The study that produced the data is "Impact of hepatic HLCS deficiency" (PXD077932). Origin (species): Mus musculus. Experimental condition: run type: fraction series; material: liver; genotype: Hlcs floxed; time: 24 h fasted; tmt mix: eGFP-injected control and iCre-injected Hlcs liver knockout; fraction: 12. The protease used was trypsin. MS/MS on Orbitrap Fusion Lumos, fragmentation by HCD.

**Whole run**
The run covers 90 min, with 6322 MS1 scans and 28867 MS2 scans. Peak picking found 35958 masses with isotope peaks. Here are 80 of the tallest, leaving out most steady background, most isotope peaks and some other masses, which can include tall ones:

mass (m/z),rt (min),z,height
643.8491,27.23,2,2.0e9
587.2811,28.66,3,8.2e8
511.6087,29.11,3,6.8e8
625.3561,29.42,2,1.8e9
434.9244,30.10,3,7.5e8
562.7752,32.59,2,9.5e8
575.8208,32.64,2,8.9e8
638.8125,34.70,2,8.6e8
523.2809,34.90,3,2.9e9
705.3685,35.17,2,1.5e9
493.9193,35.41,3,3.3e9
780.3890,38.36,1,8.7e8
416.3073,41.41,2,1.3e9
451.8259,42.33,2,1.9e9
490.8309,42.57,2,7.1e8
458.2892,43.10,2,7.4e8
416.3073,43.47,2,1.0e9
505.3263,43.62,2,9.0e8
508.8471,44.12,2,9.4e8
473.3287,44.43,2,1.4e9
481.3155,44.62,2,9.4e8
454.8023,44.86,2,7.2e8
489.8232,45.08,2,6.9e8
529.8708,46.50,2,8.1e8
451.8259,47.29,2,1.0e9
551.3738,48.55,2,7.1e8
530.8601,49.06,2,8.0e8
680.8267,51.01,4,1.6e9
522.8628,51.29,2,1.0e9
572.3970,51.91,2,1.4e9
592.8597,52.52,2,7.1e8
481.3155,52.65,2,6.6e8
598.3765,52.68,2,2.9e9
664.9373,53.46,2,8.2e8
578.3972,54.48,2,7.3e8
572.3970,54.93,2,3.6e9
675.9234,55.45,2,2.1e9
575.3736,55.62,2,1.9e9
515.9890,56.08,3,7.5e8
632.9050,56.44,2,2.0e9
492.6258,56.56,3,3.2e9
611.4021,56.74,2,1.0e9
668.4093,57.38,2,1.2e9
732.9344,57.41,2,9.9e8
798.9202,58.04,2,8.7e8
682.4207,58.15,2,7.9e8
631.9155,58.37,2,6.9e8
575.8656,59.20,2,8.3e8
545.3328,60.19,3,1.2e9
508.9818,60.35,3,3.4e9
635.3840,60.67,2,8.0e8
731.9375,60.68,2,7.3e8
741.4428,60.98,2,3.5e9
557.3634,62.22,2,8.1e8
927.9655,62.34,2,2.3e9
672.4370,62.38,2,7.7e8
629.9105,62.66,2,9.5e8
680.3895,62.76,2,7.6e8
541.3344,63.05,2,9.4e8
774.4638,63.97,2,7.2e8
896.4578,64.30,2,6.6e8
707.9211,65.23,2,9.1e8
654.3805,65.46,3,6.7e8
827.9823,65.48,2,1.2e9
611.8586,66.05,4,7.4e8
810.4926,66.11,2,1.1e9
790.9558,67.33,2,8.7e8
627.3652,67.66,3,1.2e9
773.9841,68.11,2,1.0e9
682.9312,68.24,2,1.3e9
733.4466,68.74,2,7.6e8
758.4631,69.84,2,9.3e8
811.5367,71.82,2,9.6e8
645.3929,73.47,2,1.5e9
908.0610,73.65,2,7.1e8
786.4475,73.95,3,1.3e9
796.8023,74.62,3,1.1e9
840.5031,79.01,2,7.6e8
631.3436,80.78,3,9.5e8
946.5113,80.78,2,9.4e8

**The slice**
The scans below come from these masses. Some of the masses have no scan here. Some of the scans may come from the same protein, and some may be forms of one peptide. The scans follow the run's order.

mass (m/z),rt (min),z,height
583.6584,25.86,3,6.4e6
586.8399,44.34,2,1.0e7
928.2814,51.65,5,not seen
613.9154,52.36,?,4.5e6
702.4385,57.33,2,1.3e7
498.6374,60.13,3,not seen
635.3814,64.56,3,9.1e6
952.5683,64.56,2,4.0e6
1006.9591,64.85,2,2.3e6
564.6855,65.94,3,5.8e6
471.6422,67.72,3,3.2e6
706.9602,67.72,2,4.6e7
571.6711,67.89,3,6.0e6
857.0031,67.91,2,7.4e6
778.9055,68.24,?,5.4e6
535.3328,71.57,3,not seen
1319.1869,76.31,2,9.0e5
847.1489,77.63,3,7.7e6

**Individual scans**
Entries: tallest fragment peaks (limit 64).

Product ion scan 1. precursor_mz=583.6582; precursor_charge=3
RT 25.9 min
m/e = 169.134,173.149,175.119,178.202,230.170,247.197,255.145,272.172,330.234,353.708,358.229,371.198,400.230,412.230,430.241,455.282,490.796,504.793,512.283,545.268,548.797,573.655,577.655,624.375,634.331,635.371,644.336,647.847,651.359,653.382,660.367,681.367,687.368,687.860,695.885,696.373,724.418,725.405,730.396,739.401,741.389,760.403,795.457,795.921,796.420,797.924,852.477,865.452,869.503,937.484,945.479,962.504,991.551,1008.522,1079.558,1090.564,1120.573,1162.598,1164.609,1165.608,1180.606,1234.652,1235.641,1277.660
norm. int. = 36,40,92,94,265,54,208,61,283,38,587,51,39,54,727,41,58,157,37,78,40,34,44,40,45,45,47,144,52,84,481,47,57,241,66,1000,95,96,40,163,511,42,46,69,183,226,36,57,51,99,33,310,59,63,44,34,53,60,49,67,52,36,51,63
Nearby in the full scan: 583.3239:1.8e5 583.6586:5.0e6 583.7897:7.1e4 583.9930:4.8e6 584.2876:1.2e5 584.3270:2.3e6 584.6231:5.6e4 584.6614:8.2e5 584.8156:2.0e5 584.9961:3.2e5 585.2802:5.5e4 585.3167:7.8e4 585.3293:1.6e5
Sequences that fit:
1. (+229.16)-QPPTAAGRPVDASPR | 0.99
Source protein: Cytoplasmic dynein 1 light intermediate chain 1 (Dync1li1, Q8R1Q8)
Assignments: y(14)++ (696.373); y(4) (430.241); b(1) (358.229); y(7) (741.389); b(11)++ (660.367); a(1) (330.234); intact tag (230.170); y(14)-NH3++ (687.860); y(2)-NH3 (255.145); b(13)++ (739.401); b(8)++ (504.793); y(13)++ (647.847); y(9)-NH3 (937.484); b(5) (724.418); y(1) (175.119); b(4) (653.382); y(5) (545.268); b(12)++ (695.885); y(10)-NH3 (1008.522); y(13)-NH3 (1277.660); y(2) (272.172); b(8)-NH3 (991.551); b(12)-NH3++ (687.368); y(4)-H2O (412.230); b(11)-H2O++ (651.359); y(12)-NH3 (1180.606); y(7)++ (371.198); y(6) (644.336); b(6) (795.457); b(4)-H2O (635.371); precursor-H2O+++ (577.655); y(11)-NH3 (1079.558); b(2) (455.282); b(13)-H2O++ (730.396); y(11)++ (548.797); b(7) (852.477)

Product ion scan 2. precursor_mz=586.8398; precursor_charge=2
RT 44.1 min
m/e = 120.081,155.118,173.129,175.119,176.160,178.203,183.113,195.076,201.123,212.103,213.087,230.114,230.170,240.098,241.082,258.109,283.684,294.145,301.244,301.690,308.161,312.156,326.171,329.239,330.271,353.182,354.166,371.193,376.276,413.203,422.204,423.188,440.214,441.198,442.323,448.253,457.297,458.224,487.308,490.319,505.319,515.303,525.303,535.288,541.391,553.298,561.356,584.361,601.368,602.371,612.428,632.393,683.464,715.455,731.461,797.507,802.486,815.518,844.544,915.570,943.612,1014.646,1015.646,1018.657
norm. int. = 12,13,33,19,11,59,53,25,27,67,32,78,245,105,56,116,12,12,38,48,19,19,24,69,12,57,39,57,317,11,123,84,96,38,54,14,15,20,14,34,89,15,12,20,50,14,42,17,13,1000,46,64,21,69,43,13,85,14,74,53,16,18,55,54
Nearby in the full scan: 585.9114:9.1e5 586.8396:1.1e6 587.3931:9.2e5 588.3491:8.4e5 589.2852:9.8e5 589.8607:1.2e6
Sequences that fit:
1. QELSIPEK(+229.16) | 0.99
Source protein: Bile salt export pump (Abcb11, Q9QY30)
Assignments: y(3) (602.371); y(1) (376.276); intact tag (230.170); b(2) (258.109); b(2)-H2O (240.098); b(4)-H2O (440.214); y(2) (505.319); y(5) (802.486); a(2) (230.114); y(4) (715.455); b(3)-H2O (353.182); b(3) (371.193); b(2)-NH3 (241.082); internal-LS-H2O (183.113); y(6) (915.570); b(3)-NH3 (354.166); b(4)-NH3 (441.198); internal-LS-CO (173.129); internal-LS (201.123); b(4) (458.224); y(3)-H2O (584.361); y(2)-H2O (487.308); b(5)-H2O (553.298)

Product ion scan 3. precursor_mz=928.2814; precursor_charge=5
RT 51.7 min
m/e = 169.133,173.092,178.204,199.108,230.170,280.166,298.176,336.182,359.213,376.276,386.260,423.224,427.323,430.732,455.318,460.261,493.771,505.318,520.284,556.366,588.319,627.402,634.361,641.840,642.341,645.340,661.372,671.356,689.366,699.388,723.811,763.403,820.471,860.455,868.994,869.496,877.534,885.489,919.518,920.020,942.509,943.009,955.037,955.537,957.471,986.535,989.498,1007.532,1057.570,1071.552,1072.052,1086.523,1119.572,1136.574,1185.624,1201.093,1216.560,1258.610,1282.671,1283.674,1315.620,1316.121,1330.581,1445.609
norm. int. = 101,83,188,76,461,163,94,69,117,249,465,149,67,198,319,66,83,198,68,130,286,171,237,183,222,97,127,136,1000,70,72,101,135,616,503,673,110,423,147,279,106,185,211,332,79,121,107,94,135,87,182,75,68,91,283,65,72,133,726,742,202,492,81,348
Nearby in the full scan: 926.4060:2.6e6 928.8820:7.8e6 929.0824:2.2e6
Sequences that fit:
1. (+229.16)-ETQTPVTAQPK(+229.16)EDEEEEDDVATPK(+229.16)PPVEPEEEK(+229.16) | 0.99
Source protein: Cytoplasmic dynein 1 intermediate chain 2 (Dync1i2, O88487)
Assignments: b(4) (689.366); y(11)++ iso1 (869.496); y(5) (860.455); y(11)++ (868.994); b(19)++ iso1 (1316.121); intact tag (230.170); b(6) (885.489); y(13)++ iso1 (955.537); internal-PK(+229.16) (455.318); b(3) (588.319); b(9) (1185.624); y(12)++ iso1 (920.020); y(1) (376.276); y(3) (634.361); y(9)++ iso1 (642.341); y(13)++ (955.037); b(19)++ (1315.620); y(5)++ (430.732); y(2) (505.318); b(13)++ iso1 (943.009); y(9)++ (641.840); b(15)++ iso1 (1072.052); internal-ATPK(+229.16) (627.402); internal-TPV-H2O (280.166); internal-PPVE (423.224); y(12)++ (919.518); b(4)-H2O (671.356); b(8) (1057.570); b(11)++ (820.471); internal-TPK(+229.16) (556.366); a(4) (661.372); b(7) (986.535); b(1) (359.213); internal-PK(+229.16)PPVE (877.534); y(6) (989.498); b(13)++ (942.509); y(4) (763.403); internal-TPV (298.176); b(15)++ (1071.552); internal-TA (173.092); internal-PK(+229.16)EDEE (957.471); internal-TP (199.108); internal-PK(+229.16)ED (699.388); internal-PK(+229.16)-CO (427.323); b(2) (460.261)

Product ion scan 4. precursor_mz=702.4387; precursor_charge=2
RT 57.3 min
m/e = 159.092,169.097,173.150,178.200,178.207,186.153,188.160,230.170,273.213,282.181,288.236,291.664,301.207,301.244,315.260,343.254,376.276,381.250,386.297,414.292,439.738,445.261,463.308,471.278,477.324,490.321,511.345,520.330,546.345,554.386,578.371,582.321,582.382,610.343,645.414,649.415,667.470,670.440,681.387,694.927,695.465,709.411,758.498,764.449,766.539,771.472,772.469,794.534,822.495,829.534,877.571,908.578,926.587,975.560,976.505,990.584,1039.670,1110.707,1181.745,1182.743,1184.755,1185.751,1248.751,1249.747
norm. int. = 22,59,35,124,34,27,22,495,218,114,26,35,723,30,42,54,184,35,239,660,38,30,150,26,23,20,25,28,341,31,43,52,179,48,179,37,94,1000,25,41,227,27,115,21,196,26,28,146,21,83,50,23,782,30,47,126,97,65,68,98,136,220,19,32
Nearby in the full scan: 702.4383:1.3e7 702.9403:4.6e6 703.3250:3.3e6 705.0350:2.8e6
Sequences that fit:
1. (+229.16)-ALPALVM(+15.99)SK(+229.16) | 0.99
Source protein: Large ribosomal subunit protein uL4 (Rpl4, Q9D8E6)
Assignments: precursor-CH4SO++ (670.440); y(7)-CH4SO (926.587); b(1) (301.207); b(2) (414.292); intact tag (230.170); y(3)-CH4SO (546.345); a(2) (386.297); b(5) (695.465); a(1) (273.213); a(6) (766.539); y(1) (376.276); y(4)-CH4SO (645.414); b(4) (582.382); y(2) (463.308); b(6) (794.534); y(7) (990.584); y(5)-CH4SO (758.498); internal-LPA (282.181); y(8)-CH4SO (1039.670); a(5) (667.470); y(6)-CH4SO (829.534); b(7)-CH4SO (877.571); y(3) (610.343); internal-PALV (381.250); a(4) (554.386); y(4) (709.411); b(3) (511.345); y(5) (822.495)

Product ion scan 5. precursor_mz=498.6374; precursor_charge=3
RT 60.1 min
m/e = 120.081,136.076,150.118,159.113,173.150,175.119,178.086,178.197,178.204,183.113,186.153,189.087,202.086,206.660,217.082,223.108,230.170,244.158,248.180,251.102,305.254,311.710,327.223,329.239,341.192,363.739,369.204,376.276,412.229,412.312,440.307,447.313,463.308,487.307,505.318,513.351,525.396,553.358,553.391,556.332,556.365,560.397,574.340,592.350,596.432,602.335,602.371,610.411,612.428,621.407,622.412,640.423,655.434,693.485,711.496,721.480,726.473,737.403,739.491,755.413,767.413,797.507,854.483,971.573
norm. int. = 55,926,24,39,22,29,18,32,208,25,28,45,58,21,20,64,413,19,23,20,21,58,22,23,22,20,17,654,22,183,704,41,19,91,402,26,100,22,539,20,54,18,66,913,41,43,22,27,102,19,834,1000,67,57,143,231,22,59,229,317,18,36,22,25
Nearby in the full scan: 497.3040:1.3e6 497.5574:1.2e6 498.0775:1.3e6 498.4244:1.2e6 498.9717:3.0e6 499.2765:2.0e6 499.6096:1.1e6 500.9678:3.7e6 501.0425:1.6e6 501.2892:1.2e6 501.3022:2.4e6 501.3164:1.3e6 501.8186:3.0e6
Sequences that fit:
1. (+229.16)-PLISVYSEK(+229.16) | 0.99
Source protein: Large ribosomal subunit protein uL4 (Rpl4, Q9D8E6)
Assignments: b(4) (640.423); imm Y (136.076); y(3) (592.350); b(4)-H2O (622.412); b(2) (440.307); y(1) (376.276); b(3) (553.391); intact tag (230.170); y(2) (505.318); y(4) (755.413); b(5)-H2O (721.480); b(5) (739.491); a(2) (412.312); a(5) (711.496); a(4) (612.428); a(3) (525.396); y(2)-H2O (487.307); y(3)-H2O (574.340); internal-YS-CO (223.108); y(4)-H2O (737.403); internal-SE-CO (189.087); b(7)-H2O (971.573); b(1) (327.223); y(5) (854.483); internal-YS (251.102); internal-SE (217.082); y(2)-H2O++ (244.158); y(4)-H2O++ (369.204)

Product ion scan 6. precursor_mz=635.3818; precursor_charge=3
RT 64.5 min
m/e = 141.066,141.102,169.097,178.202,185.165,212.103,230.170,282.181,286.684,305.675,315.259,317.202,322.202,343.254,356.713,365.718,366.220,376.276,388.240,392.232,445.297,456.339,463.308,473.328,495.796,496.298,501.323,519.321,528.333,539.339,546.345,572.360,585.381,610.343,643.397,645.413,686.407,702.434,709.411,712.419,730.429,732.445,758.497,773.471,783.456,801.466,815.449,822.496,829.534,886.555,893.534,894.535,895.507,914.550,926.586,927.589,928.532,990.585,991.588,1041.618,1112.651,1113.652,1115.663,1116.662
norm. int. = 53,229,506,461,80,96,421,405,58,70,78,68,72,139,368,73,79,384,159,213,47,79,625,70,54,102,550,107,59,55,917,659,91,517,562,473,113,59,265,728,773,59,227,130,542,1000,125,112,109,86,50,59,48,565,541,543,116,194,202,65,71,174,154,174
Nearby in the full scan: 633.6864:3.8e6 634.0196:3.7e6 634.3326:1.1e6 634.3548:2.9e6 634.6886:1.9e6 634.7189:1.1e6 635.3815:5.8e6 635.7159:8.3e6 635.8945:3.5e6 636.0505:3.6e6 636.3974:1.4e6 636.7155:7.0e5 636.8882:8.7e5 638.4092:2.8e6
Relative to scan 4, the neutral mass is about 500.26 Da heavier. Shared peaks include that scan's y(1), y(2), y(3), y(4), y(5) and y(7). Moved by the same mass: that scan's b(1) to 801.466 (b(7) here), b(2) to 914.550 (b(8) here).
Sequences that fit:
1. (+229.16)-SALAASALPALVM(+15.99)SK(+229.16) | 0.99
Source protein: Large ribosomal subunit protein uL4 (Rpl4, Q9D8E6)
Assignments: b(7) (801.466); y(3)-CH4SO (546.345); b(6) (730.429); b(6)-H2O (712.419); b(4) (572.360); y(2) (463.308); b(8) (914.550); b(5) (643.397); b(3) (501.323); y(7)-CH4SO iso1 (927.589); b(7)-H2O (783.456); y(7)-CH4SO (926.586); y(3) (610.343); internal-PA (169.097); y(4)-CH4SO (645.413); intact tag (230.170); internal-ALP (282.181); y(1) (376.276); y(4) (709.411); internal-PA-CO (141.102); y(5)-CH4SO (758.497); y(7) iso1 (991.588); y(7) (990.585); b(2) (388.240); a(7) (773.471); y(5) (822.496); y(6)-CH4SO (829.534); a(8) (886.555); y(3)++ (305.675); a(3) (473.328); b(1) (317.202); a(6) (702.434); y(7)++ (495.796); y(6) (893.534); y(2)-H2O (445.297)

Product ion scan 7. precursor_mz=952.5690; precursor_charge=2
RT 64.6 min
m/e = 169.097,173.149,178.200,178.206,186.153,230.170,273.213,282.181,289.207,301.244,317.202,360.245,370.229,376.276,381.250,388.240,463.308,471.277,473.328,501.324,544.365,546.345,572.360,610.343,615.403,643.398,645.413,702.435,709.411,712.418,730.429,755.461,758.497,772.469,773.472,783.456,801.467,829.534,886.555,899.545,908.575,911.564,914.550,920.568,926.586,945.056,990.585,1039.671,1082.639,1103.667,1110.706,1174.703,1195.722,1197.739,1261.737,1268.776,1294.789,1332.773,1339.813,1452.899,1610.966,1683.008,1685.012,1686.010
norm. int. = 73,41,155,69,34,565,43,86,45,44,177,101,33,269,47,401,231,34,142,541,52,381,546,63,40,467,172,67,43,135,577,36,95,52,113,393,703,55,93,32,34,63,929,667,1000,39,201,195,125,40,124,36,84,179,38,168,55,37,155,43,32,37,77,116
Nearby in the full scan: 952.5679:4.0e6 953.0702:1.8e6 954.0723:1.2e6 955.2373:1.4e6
Same neutral mass as scan 6, in a different charge state and at about the same time. Recurring here: scan 6's b(6), b(7), b(8), y(1), y(2), y(3), y(4) and y(7).
Sequences that fit:
1. (+229.16)-SALAASALPALVM(+15.99)SK(+229.16) | 0.99
Source protein: Large ribosomal subunit protein uL4 (Rpl4, Q9D8E6)
Assignments: y(7)-CH4SO (926.586); b(8) (914.550); b(7) (801.467); precursor-CH4SO++ (920.568); b(6) (730.429); intact tag (230.170); b(4) (572.360); b(3) (501.324); b(5) (643.398); b(2) (388.240); b(7)-H2O (783.456); y(3)-CH4SO (546.345); y(1) (376.276); y(2) (463.308); y(7) (990.585); y(8)-CH4SO (1039.671); y(10)-CH4SO (1197.739); b(1) (317.202); y(4)-CH4SO (645.413); y(11)-CH4SO (1268.776); y(12)-CH4SO (1339.813); a(3) (473.328); b(6)-H2O (712.418); b(10) (1082.639); y(9)-CH4SO (1110.706); a(7) (773.472); a(2) (360.245); y(5)-CH4SO (758.497); a(8) (886.555); internal-ALP (282.181); b(11) (1195.722); internal-PA (169.097); a(6) (702.435); y(3) (610.343); y(6)-CH4SO (829.534); b(12) (1294.789); a(4) (544.365); internal-PALV (381.250); a(1) (289.207); y(4) (709.411); y(13)-CH4SO (1452.899); y(8) (1103.667); a(5) (615.403); y(10) (1261.737); y(11) (1332.773); y(9) (1174.703); b(2)-H2O (370.229)

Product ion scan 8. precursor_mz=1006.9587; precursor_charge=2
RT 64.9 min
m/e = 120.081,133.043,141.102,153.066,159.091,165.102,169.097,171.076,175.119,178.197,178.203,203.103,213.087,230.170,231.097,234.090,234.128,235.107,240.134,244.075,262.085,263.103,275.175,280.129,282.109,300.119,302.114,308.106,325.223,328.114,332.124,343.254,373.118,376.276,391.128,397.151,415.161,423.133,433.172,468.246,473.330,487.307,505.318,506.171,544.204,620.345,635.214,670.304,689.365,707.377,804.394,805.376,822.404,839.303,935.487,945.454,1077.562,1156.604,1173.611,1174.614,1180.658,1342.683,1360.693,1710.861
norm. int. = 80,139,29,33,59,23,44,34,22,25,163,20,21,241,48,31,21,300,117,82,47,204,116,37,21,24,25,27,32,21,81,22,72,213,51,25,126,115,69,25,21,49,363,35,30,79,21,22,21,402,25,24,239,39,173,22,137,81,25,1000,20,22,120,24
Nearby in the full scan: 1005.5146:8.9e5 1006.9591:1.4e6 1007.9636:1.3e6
Sequences that fit:
1. DFC(+57.02)TEWPAALDSDEK(+229.16) | 0.99
Source protein: Small ribosomal subunit protein mS35 (Mrps35, Q8BJZ4)
Assignments: y(9) (1174.614); y(4) (707.377); y(2) (505.318); a(2) (235.107); intact tag (230.170); y(5) (822.404); y(1) (376.276); b(2) (263.103); y(6) (935.487); imm C(cam) (133.043); y(8) (1077.562); y(10) (1360.693); internal-PAA (240.134); b(3) (423.133); internal-C(+57.02)T-H2O (244.075); y(9)-H2O (1156.604); imm F (120.081); y(3) (620.345); internal-C(+57.02)TE-H2O (373.118); imm W (159.091); internal-C(+57.02)TE (391.128); y(2)-H2O (487.307); internal-TE (231.097); internal-C(+57.02)T (262.085); internal-PA (169.097); b(6) (839.303); b(4)-H2O (506.171); internal-C(+57.02)T-CO (234.090); internal-PA-CO (141.102); internal-FC(+57.02) (308.106); internal-PAALD (468.246); y(5)-H2O (804.394); y(5)-NH3 (805.376); y(10)-H2O (1342.683); internal-TE-H2O (213.087); y(4)-H2O (689.365); b(5)-H2O (635.214); internal-TE-CO (203.103)

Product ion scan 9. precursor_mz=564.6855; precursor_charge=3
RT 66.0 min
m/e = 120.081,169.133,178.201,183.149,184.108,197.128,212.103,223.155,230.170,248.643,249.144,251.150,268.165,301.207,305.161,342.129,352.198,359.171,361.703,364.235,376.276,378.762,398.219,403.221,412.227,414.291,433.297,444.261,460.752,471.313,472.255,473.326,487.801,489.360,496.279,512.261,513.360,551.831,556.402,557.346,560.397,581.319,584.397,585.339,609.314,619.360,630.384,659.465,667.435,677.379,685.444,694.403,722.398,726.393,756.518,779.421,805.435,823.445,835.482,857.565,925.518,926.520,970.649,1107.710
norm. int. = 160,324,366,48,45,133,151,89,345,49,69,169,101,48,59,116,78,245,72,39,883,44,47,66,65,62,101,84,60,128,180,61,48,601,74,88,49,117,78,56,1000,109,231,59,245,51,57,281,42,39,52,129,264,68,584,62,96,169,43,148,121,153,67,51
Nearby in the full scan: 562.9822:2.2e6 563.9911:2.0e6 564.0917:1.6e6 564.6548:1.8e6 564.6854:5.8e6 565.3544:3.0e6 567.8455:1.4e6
Sequences that fit:
1. IPNFLHLTPVAIK(+229.16) | 0.99
Source protein: Small ribosomal subunit protein mS35 (Mrps35, Q8BJZ4)
Assignments: y(3) (560.397); y(1) (376.276); y(2) (489.360); y(5) (756.518); intact tag (230.170); internal-PV-CO (169.133); y(4) (659.465); b(6) (722.398); internal-PNF (359.171); internal-PNFLH (609.314); b(4) (472.255); internal-LH (251.150); imm F (120.081); internal-PN (212.103); y(6) (857.565); internal-PV (197.128); a(6) (694.403); internal-PVA (268.165); internal-LH-CO (223.155); internal-NFLH (512.261); a(4) (444.261); internal-HLT (352.198); b(6)++ (361.703); y(7) (970.649); b(5) (585.339); a(5) (557.346); y(8) (1107.710); a(2) (183.149); internal-FLH (398.219); internal-PN-CO (184.108); y(5)++ (378.762); b(7) (835.482); internal-LHL (364.235)

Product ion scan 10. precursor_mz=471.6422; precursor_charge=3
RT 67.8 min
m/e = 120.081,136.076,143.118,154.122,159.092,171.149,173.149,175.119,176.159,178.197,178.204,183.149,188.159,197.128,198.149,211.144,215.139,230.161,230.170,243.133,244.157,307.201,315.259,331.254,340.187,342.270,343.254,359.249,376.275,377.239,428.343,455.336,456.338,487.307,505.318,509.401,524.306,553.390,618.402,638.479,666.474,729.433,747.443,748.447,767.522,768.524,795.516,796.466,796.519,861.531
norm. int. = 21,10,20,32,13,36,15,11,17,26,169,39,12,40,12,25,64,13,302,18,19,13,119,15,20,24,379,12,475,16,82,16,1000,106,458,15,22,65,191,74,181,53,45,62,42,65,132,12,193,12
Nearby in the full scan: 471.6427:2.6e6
Sequences that fit:
1. (+229.16)-LLPLELEK(+229.16) | 0.99
Source protein: Phenylalanine-4-hydroxylase (Pah, P16331)
Assignments: b(2) (456.338); y(1) (376.275); y(2) (505.318); b(1) (343.254); intact tag (230.170); y(3) (618.402); b(4) (666.474); b(5) (795.516); a(1) (315.259); y(2)-H2O (487.307); a(2) (428.343); a(4) (638.479); b(3) (553.390); internal-LE-CO (215.139); y(4)-H2O (729.433); y(4) (747.443); a(5) (767.522); internal-LP-CO (183.149); internal-LP (211.144); internal-PLE (340.187); y(2)-H2O++ (244.157); internal-LE (243.133); y(1)-NH3 (359.249)

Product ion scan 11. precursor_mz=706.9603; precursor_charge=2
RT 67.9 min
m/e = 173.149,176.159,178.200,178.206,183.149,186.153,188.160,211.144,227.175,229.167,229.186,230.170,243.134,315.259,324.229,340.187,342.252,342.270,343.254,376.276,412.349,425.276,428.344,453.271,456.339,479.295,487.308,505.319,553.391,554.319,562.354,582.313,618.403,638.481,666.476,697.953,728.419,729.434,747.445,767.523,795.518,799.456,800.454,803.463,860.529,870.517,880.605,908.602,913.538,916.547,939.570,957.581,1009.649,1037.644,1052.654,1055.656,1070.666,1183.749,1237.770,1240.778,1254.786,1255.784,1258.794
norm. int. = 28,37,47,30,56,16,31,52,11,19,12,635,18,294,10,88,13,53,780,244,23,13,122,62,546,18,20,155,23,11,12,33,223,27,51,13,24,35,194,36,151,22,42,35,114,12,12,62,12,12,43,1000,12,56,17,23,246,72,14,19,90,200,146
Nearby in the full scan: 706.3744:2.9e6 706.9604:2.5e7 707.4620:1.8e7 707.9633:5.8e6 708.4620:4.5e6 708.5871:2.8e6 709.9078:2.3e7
The same neutral mass as scan 10, at another charge and at about the same time. The peaks in common include scan 10's b(2), b(3), b(4), b(5), y(1), y(2), y(3) and y(4).
Sequences that fit:
1. (+229.16)-LLPLELEK(+229.16) | 0.99
Source protein: Phenylalanine-4-hydroxylase (Pah, P16331)
Assignments: y(6) (957.581); b(1) (343.254); intact tag (230.170); b(2) (456.339); a(1) (315.259); y(7) (1070.666); y(1) (376.276); y(3) (618.403); y(4) (747.445); y(2) (505.319); b(5) (795.518); a(2) (428.344); y(5) (860.529); internal-PLE (340.187); b(6) (908.602); internal-LPLE (453.271); internal-LP-CO (183.149); b(7) (1037.644); internal-LP (211.144); b(4) (666.476); y(6)-H2O (939.570); a(5) (767.523); y(4)-H2O (729.434); internal-PLELE (582.313); a(4) (638.481); b(3) (553.391); y(2)-H2O (487.308); internal-LE (243.134); y(6)++ (479.295); y(7)-H2O (1052.654); precursor-H2O++ (697.953); a(7) (1009.649); a(6) (880.605); internal-LPL (324.229)

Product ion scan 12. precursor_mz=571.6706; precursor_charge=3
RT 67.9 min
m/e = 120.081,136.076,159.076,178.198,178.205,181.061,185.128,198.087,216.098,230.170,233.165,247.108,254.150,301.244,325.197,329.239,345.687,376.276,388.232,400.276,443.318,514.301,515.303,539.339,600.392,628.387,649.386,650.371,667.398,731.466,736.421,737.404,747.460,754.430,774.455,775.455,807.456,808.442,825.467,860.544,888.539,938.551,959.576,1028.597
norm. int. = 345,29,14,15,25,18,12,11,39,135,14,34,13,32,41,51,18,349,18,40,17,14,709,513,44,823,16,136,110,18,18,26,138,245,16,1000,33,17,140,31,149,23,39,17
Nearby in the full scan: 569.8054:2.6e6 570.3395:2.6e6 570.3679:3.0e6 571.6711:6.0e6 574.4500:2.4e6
Sequences that fit:
1. (+229.16)-VADIFLASQYK(+229.16) | 0.99
Source protein: Phospholipase B-like 1 (Plbd1, Q8VCI0)
Assignments: b(5) (775.455); b(4) (628.387); b(3) (515.303); y(2) (539.339); y(1) (376.276); imm F (120.081); y(4) (754.430); b(6) (888.539); y(5) (825.467); a(5) (747.460); y(3)-NH3 (650.371); intact tag (230.170); y(3) (667.398); b(1) (329.239); a(4) (600.392); b(2) (400.276); internal-SQ (216.098); b(7) (959.576); y(5)-H2O (807.456); a(1) (301.244); a(6) (860.544); imm Y (136.076); y(4)-NH3 (737.404); y(6) (938.551); y(4)-H2O (736.421); y(5)-NH3 (808.442); b(8)-H2O (1028.597); y(3)-H2O (649.386); internal-AS (159.076); internal-LA (185.128); internal-SQ-H2O (198.087)

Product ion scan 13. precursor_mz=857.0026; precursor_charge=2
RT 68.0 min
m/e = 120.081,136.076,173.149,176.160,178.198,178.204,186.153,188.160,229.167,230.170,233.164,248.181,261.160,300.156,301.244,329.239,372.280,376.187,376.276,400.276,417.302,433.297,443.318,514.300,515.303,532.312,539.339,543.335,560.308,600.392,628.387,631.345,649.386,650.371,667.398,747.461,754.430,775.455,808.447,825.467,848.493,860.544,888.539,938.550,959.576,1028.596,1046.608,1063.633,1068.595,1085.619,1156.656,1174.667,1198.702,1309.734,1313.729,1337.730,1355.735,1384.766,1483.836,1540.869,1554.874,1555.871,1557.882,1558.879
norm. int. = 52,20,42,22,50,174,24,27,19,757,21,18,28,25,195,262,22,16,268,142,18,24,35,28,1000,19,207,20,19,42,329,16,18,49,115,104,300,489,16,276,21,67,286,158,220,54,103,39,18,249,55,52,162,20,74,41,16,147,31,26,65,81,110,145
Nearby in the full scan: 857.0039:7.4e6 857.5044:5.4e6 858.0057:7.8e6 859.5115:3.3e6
Same neutral mass as scan 12, in a different charge state and at about the same time. The peaks in common include that scan's b(6), b(7), y(1), y(2), y(3), y(4), y(5) and y(6).
Sequences that fit:
1. (+229.16)-VADIFLASQYK(+229.16) | 0.99
Source protein: Phospholipase B-like 1 (Plbd1, Q8VCI0)
Assignments: b(3) (515.303); intact tag (230.170); b(5) (775.455); b(4) (628.387); y(4) (754.430); b(6) (888.539); y(5) (825.467); y(1) (376.276); b(1) (329.239); y(7) (1085.619); b(7) (959.576); y(2) (539.339); a(1) (301.244); y(8) (1198.702); y(6) (938.550); y(10) (1384.766); b(2) (400.276); y(3) (667.398); a(5) (747.461); b(8) (1046.608); y(9) (1313.729); a(6) (860.544); b(9)-H2O (1156.656); b(8)-H2O (1028.596); imm F (120.081); b(9) (1174.667); y(3)-NH3 (650.371); a(4) (600.392); b(10) (1337.730); internal-IF (261.160); internal-ADI (300.156); a(2) (372.280); internal-IF-CO (233.164); precursor-NH3++ (848.493); a(10) (1309.734); imm Y (136.076); y(3)-H2O (649.386); y(7)-NH3 (1068.595); y(5)-NH3 (808.447); internal-DIF (376.187)

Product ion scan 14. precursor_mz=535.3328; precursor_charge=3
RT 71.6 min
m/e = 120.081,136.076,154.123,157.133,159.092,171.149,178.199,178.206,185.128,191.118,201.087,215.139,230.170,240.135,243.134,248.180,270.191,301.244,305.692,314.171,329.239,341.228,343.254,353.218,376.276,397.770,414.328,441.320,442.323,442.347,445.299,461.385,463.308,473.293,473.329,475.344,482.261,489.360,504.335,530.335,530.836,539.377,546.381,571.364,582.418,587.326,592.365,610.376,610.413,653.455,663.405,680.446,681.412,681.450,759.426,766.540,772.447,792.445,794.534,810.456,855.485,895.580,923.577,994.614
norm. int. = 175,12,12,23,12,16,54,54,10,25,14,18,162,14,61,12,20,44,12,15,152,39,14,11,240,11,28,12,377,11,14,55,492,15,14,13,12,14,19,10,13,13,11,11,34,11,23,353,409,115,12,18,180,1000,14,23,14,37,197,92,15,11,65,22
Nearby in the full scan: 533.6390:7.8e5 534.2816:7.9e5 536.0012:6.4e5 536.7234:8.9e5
Sequences that fit:
1. (+229.16)-VIPAALEAFSK(+229.16) | 0.99
Source protein: Haloacid dehalogenase-like hydrolase domain-containing 5 (Hdhd5, Q91WM2)
Assignments: b(5) (681.450); y(2) (463.308); b(4) (610.413); b(2) (442.323); y(3) (610.376); y(1) (376.276); b(6) (794.534); y(4) (681.412); imm F (120.081); intact tag (230.170); b(1) (329.239); a(5) (653.455); y(5) (810.456); b(7) (923.577); internal-LE (243.134); a(1) (301.244); y(5)-H2O (792.445); a(4) (582.418); a(2) (414.328); internal-AL-CO (157.133); y(3)-H2O (592.365); a(6) (766.540); b(8) (994.614); internal-LE-CO (215.139); internal-ALE (314.171); internal-PAA (240.135); internal-EA (201.087); y(2)-H2O (445.299); b(3) (539.377); y(4)-H2O (663.405); y(3)++ (305.692); internal-PAALE (482.261); a(7) (895.580); internal-IPAA (353.218); internal-AL (185.128)

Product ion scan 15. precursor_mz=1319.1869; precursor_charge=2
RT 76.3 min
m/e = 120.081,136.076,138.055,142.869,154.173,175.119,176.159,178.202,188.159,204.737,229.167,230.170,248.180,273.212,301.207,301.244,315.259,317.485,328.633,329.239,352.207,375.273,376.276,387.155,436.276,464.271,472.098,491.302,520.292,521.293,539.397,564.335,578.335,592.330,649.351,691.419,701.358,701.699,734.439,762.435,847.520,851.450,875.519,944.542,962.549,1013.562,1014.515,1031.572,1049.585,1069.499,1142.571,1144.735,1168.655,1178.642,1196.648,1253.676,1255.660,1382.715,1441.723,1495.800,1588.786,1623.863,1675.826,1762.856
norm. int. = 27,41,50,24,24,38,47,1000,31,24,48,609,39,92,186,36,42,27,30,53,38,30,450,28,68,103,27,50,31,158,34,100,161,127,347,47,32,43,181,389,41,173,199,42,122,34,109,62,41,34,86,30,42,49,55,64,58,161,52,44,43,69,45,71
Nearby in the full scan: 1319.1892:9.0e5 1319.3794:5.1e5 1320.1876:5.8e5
Sequences that fit:
1. (+229.16)-AYGAGLLSSFGELQYC(+57.02)LSDK(+229.16) | 0.99
Source protein: Phenylalanine-4-hydroxylase (Pah, P16331)
Assignments: intact tag (230.170); y(1) (376.276); b(6) (762.435); b(5) (649.351); b(7) (875.519); b(1) (301.207); a(6) (734.439); y(5) (851.450); y(3) (578.335); b(12) (1382.715); b(3) (521.293); b(4) (592.330); b(8) (962.549); y(6) (1014.515); b(2) (464.271); a(4) (564.335); a(1) (273.212); y(7) (1142.571); y(13) (1762.856); b(14) (1623.863); a(2) (436.276); b(11) (1253.676); b(9)-H2O (1031.572); y(8) (1255.660); b(10) (1196.648); y(10) (1441.723); y(2) (491.302); b(10)-H2O (1178.642); y(4) (691.419); y(12) (1675.826); b(13) (1495.800); y(11) (1588.786); b(8)-H2O (944.542); a(10) (1168.655); imm Y (136.076); b(9) (1049.585); a(7) (847.520); imm F (120.081)

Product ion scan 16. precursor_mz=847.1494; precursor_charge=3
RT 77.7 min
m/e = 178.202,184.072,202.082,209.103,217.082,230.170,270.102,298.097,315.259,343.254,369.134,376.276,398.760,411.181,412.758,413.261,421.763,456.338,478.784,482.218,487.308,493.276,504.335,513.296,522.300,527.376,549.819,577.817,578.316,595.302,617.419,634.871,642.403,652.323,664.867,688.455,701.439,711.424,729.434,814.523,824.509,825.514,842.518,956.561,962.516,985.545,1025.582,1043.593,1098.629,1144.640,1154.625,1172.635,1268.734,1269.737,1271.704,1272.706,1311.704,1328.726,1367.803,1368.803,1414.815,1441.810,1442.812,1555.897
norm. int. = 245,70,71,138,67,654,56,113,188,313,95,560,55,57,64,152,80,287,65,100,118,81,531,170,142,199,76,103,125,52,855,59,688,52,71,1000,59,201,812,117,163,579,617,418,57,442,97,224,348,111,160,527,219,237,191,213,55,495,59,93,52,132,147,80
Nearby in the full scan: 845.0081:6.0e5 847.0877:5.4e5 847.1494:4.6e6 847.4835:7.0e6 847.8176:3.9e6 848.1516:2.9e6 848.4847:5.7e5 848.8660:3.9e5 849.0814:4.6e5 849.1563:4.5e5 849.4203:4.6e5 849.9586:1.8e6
Sequences that fit:
1. (+229.16)-ILADSINSEVGILC(+57.02)HALQK(+229.16) | 0.99
Source protein: Phenylalanine-4-hydroxylase (Pah, P16331)
Assignments: y(4) (688.455); y(3) (617.419); b(5) (729.434); b(4) (642.403); intact tag (230.170); b(6) (842.518); y(5) (825.514); y(1) (376.276); y(2) (504.335); b(9) (1172.635); b(11) (1328.726); y(6) (985.545); b(7) (956.561); y(7) (1098.629); b(1) (343.254); b(2) (456.338); y(9) iso1 (1269.737); b(8) (1043.593); y(9) (1268.734); b(10) iso1 (1272.706); b(5)-H2O (711.424); b(3) (527.376); b(10) (1271.704); a(1) (315.259); b(6)-H2O (824.509); b(9)-H2O (1154.625); y(5)++ (413.261); b(12) iso1 (1442.812); internal-HA (209.103); b(12) (1441.810); y(2)-NH3 (487.308); a(6) (814.523); internal-C(+57.02)H (298.097); a(9) (1144.640); internal-LC(+57.02)HA (482.218); b(8)-H2O (1025.582); internal-C(+57.02)HA (369.134); y(10) iso1 (1368.803); y(6)++ (493.276); y(7)++ (549.819); internal-NS (202.082); internal-NS-H2O (184.072); internal-SE (217.082); y(10) (1367.803); y(9)++ (634.871); a(5) (701.439); internal-LC(+57.02)H (411.181); internal-C(+57.02)H-CO (270.102); b(11)-NH3 (1311.704)

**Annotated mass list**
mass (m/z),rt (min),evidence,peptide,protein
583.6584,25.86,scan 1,(+229.16)-QPPTAAGRPVDASPR,Dync1li1
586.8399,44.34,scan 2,QELSIPEK(+229.16),Abcb11
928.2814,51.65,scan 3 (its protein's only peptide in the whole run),(+229.16)-ETQTPVTAQPK(+229.16)EDEEEEDDVATPK(+229.16)PPVEPEEEK(+229.16),Dync1i2 (rests on one peptide)
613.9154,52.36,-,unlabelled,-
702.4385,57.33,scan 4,(+229.16)-ALPALVM(+15.99)SK(+229.16),Rpl4
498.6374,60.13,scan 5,(+229.16)-PLISVYSEK(+229.16),Rpl4
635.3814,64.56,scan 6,(+229.16)-SALAASALPALVM(+15.99)SK(+229.16),Rpl4
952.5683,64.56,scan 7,(+229.16)-SALAASALPALVM(+15.99)SK(+229.16),Rpl4
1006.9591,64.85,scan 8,DFC(+57.02)TEWPAALDSDEK(+229.16),Mrps35
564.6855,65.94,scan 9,IPNFLHLTPVAIK(+229.16),Mrps35
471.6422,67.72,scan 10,(+229.16)-LLPLELEK(+229.16),Pah
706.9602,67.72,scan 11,(+229.16)-LLPLELEK(+229.16),Pah
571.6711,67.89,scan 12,(+229.16)-VADIFLASQYK(+229.16),Plbd1
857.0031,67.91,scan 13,(+229.16)-VADIFLASQYK(+229.16),Plbd1
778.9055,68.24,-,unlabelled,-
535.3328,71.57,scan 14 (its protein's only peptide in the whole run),(+229.16)-VIPAALEAFSK(+229.16),Hdhd5 (rests on one peptide)
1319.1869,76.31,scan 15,(+229.16)-AYGAGLLSSFGELQYC(+57.02)LSDK(+229.16),Pah
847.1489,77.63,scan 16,(+229.16)-ILADSINSEVGILC(+57.02)HALQK(+229.16),Pah

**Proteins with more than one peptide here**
- Scans 4, 5, 6 and 7: 3 peptides of Large ribosomal subunit protein uL4 (Rpl4, Q9D8E6). These scans cover residues 6-14 and 126-140 of its 419 residues.
- Scans 8 and 9: 2 peptides of Small ribosomal subunit protein mS35 (Mrps35, Q8BJZ4). These scans cover residues 105-117 and 125-139 of its 320 residues.
- Scans 10, 11, 15 and 16: 3 peptides of Phenylalanine-4-hydroxylase (Pah, P16331). These scans cover residues 342-361, 364-371 and 432-450 of its 453 residues.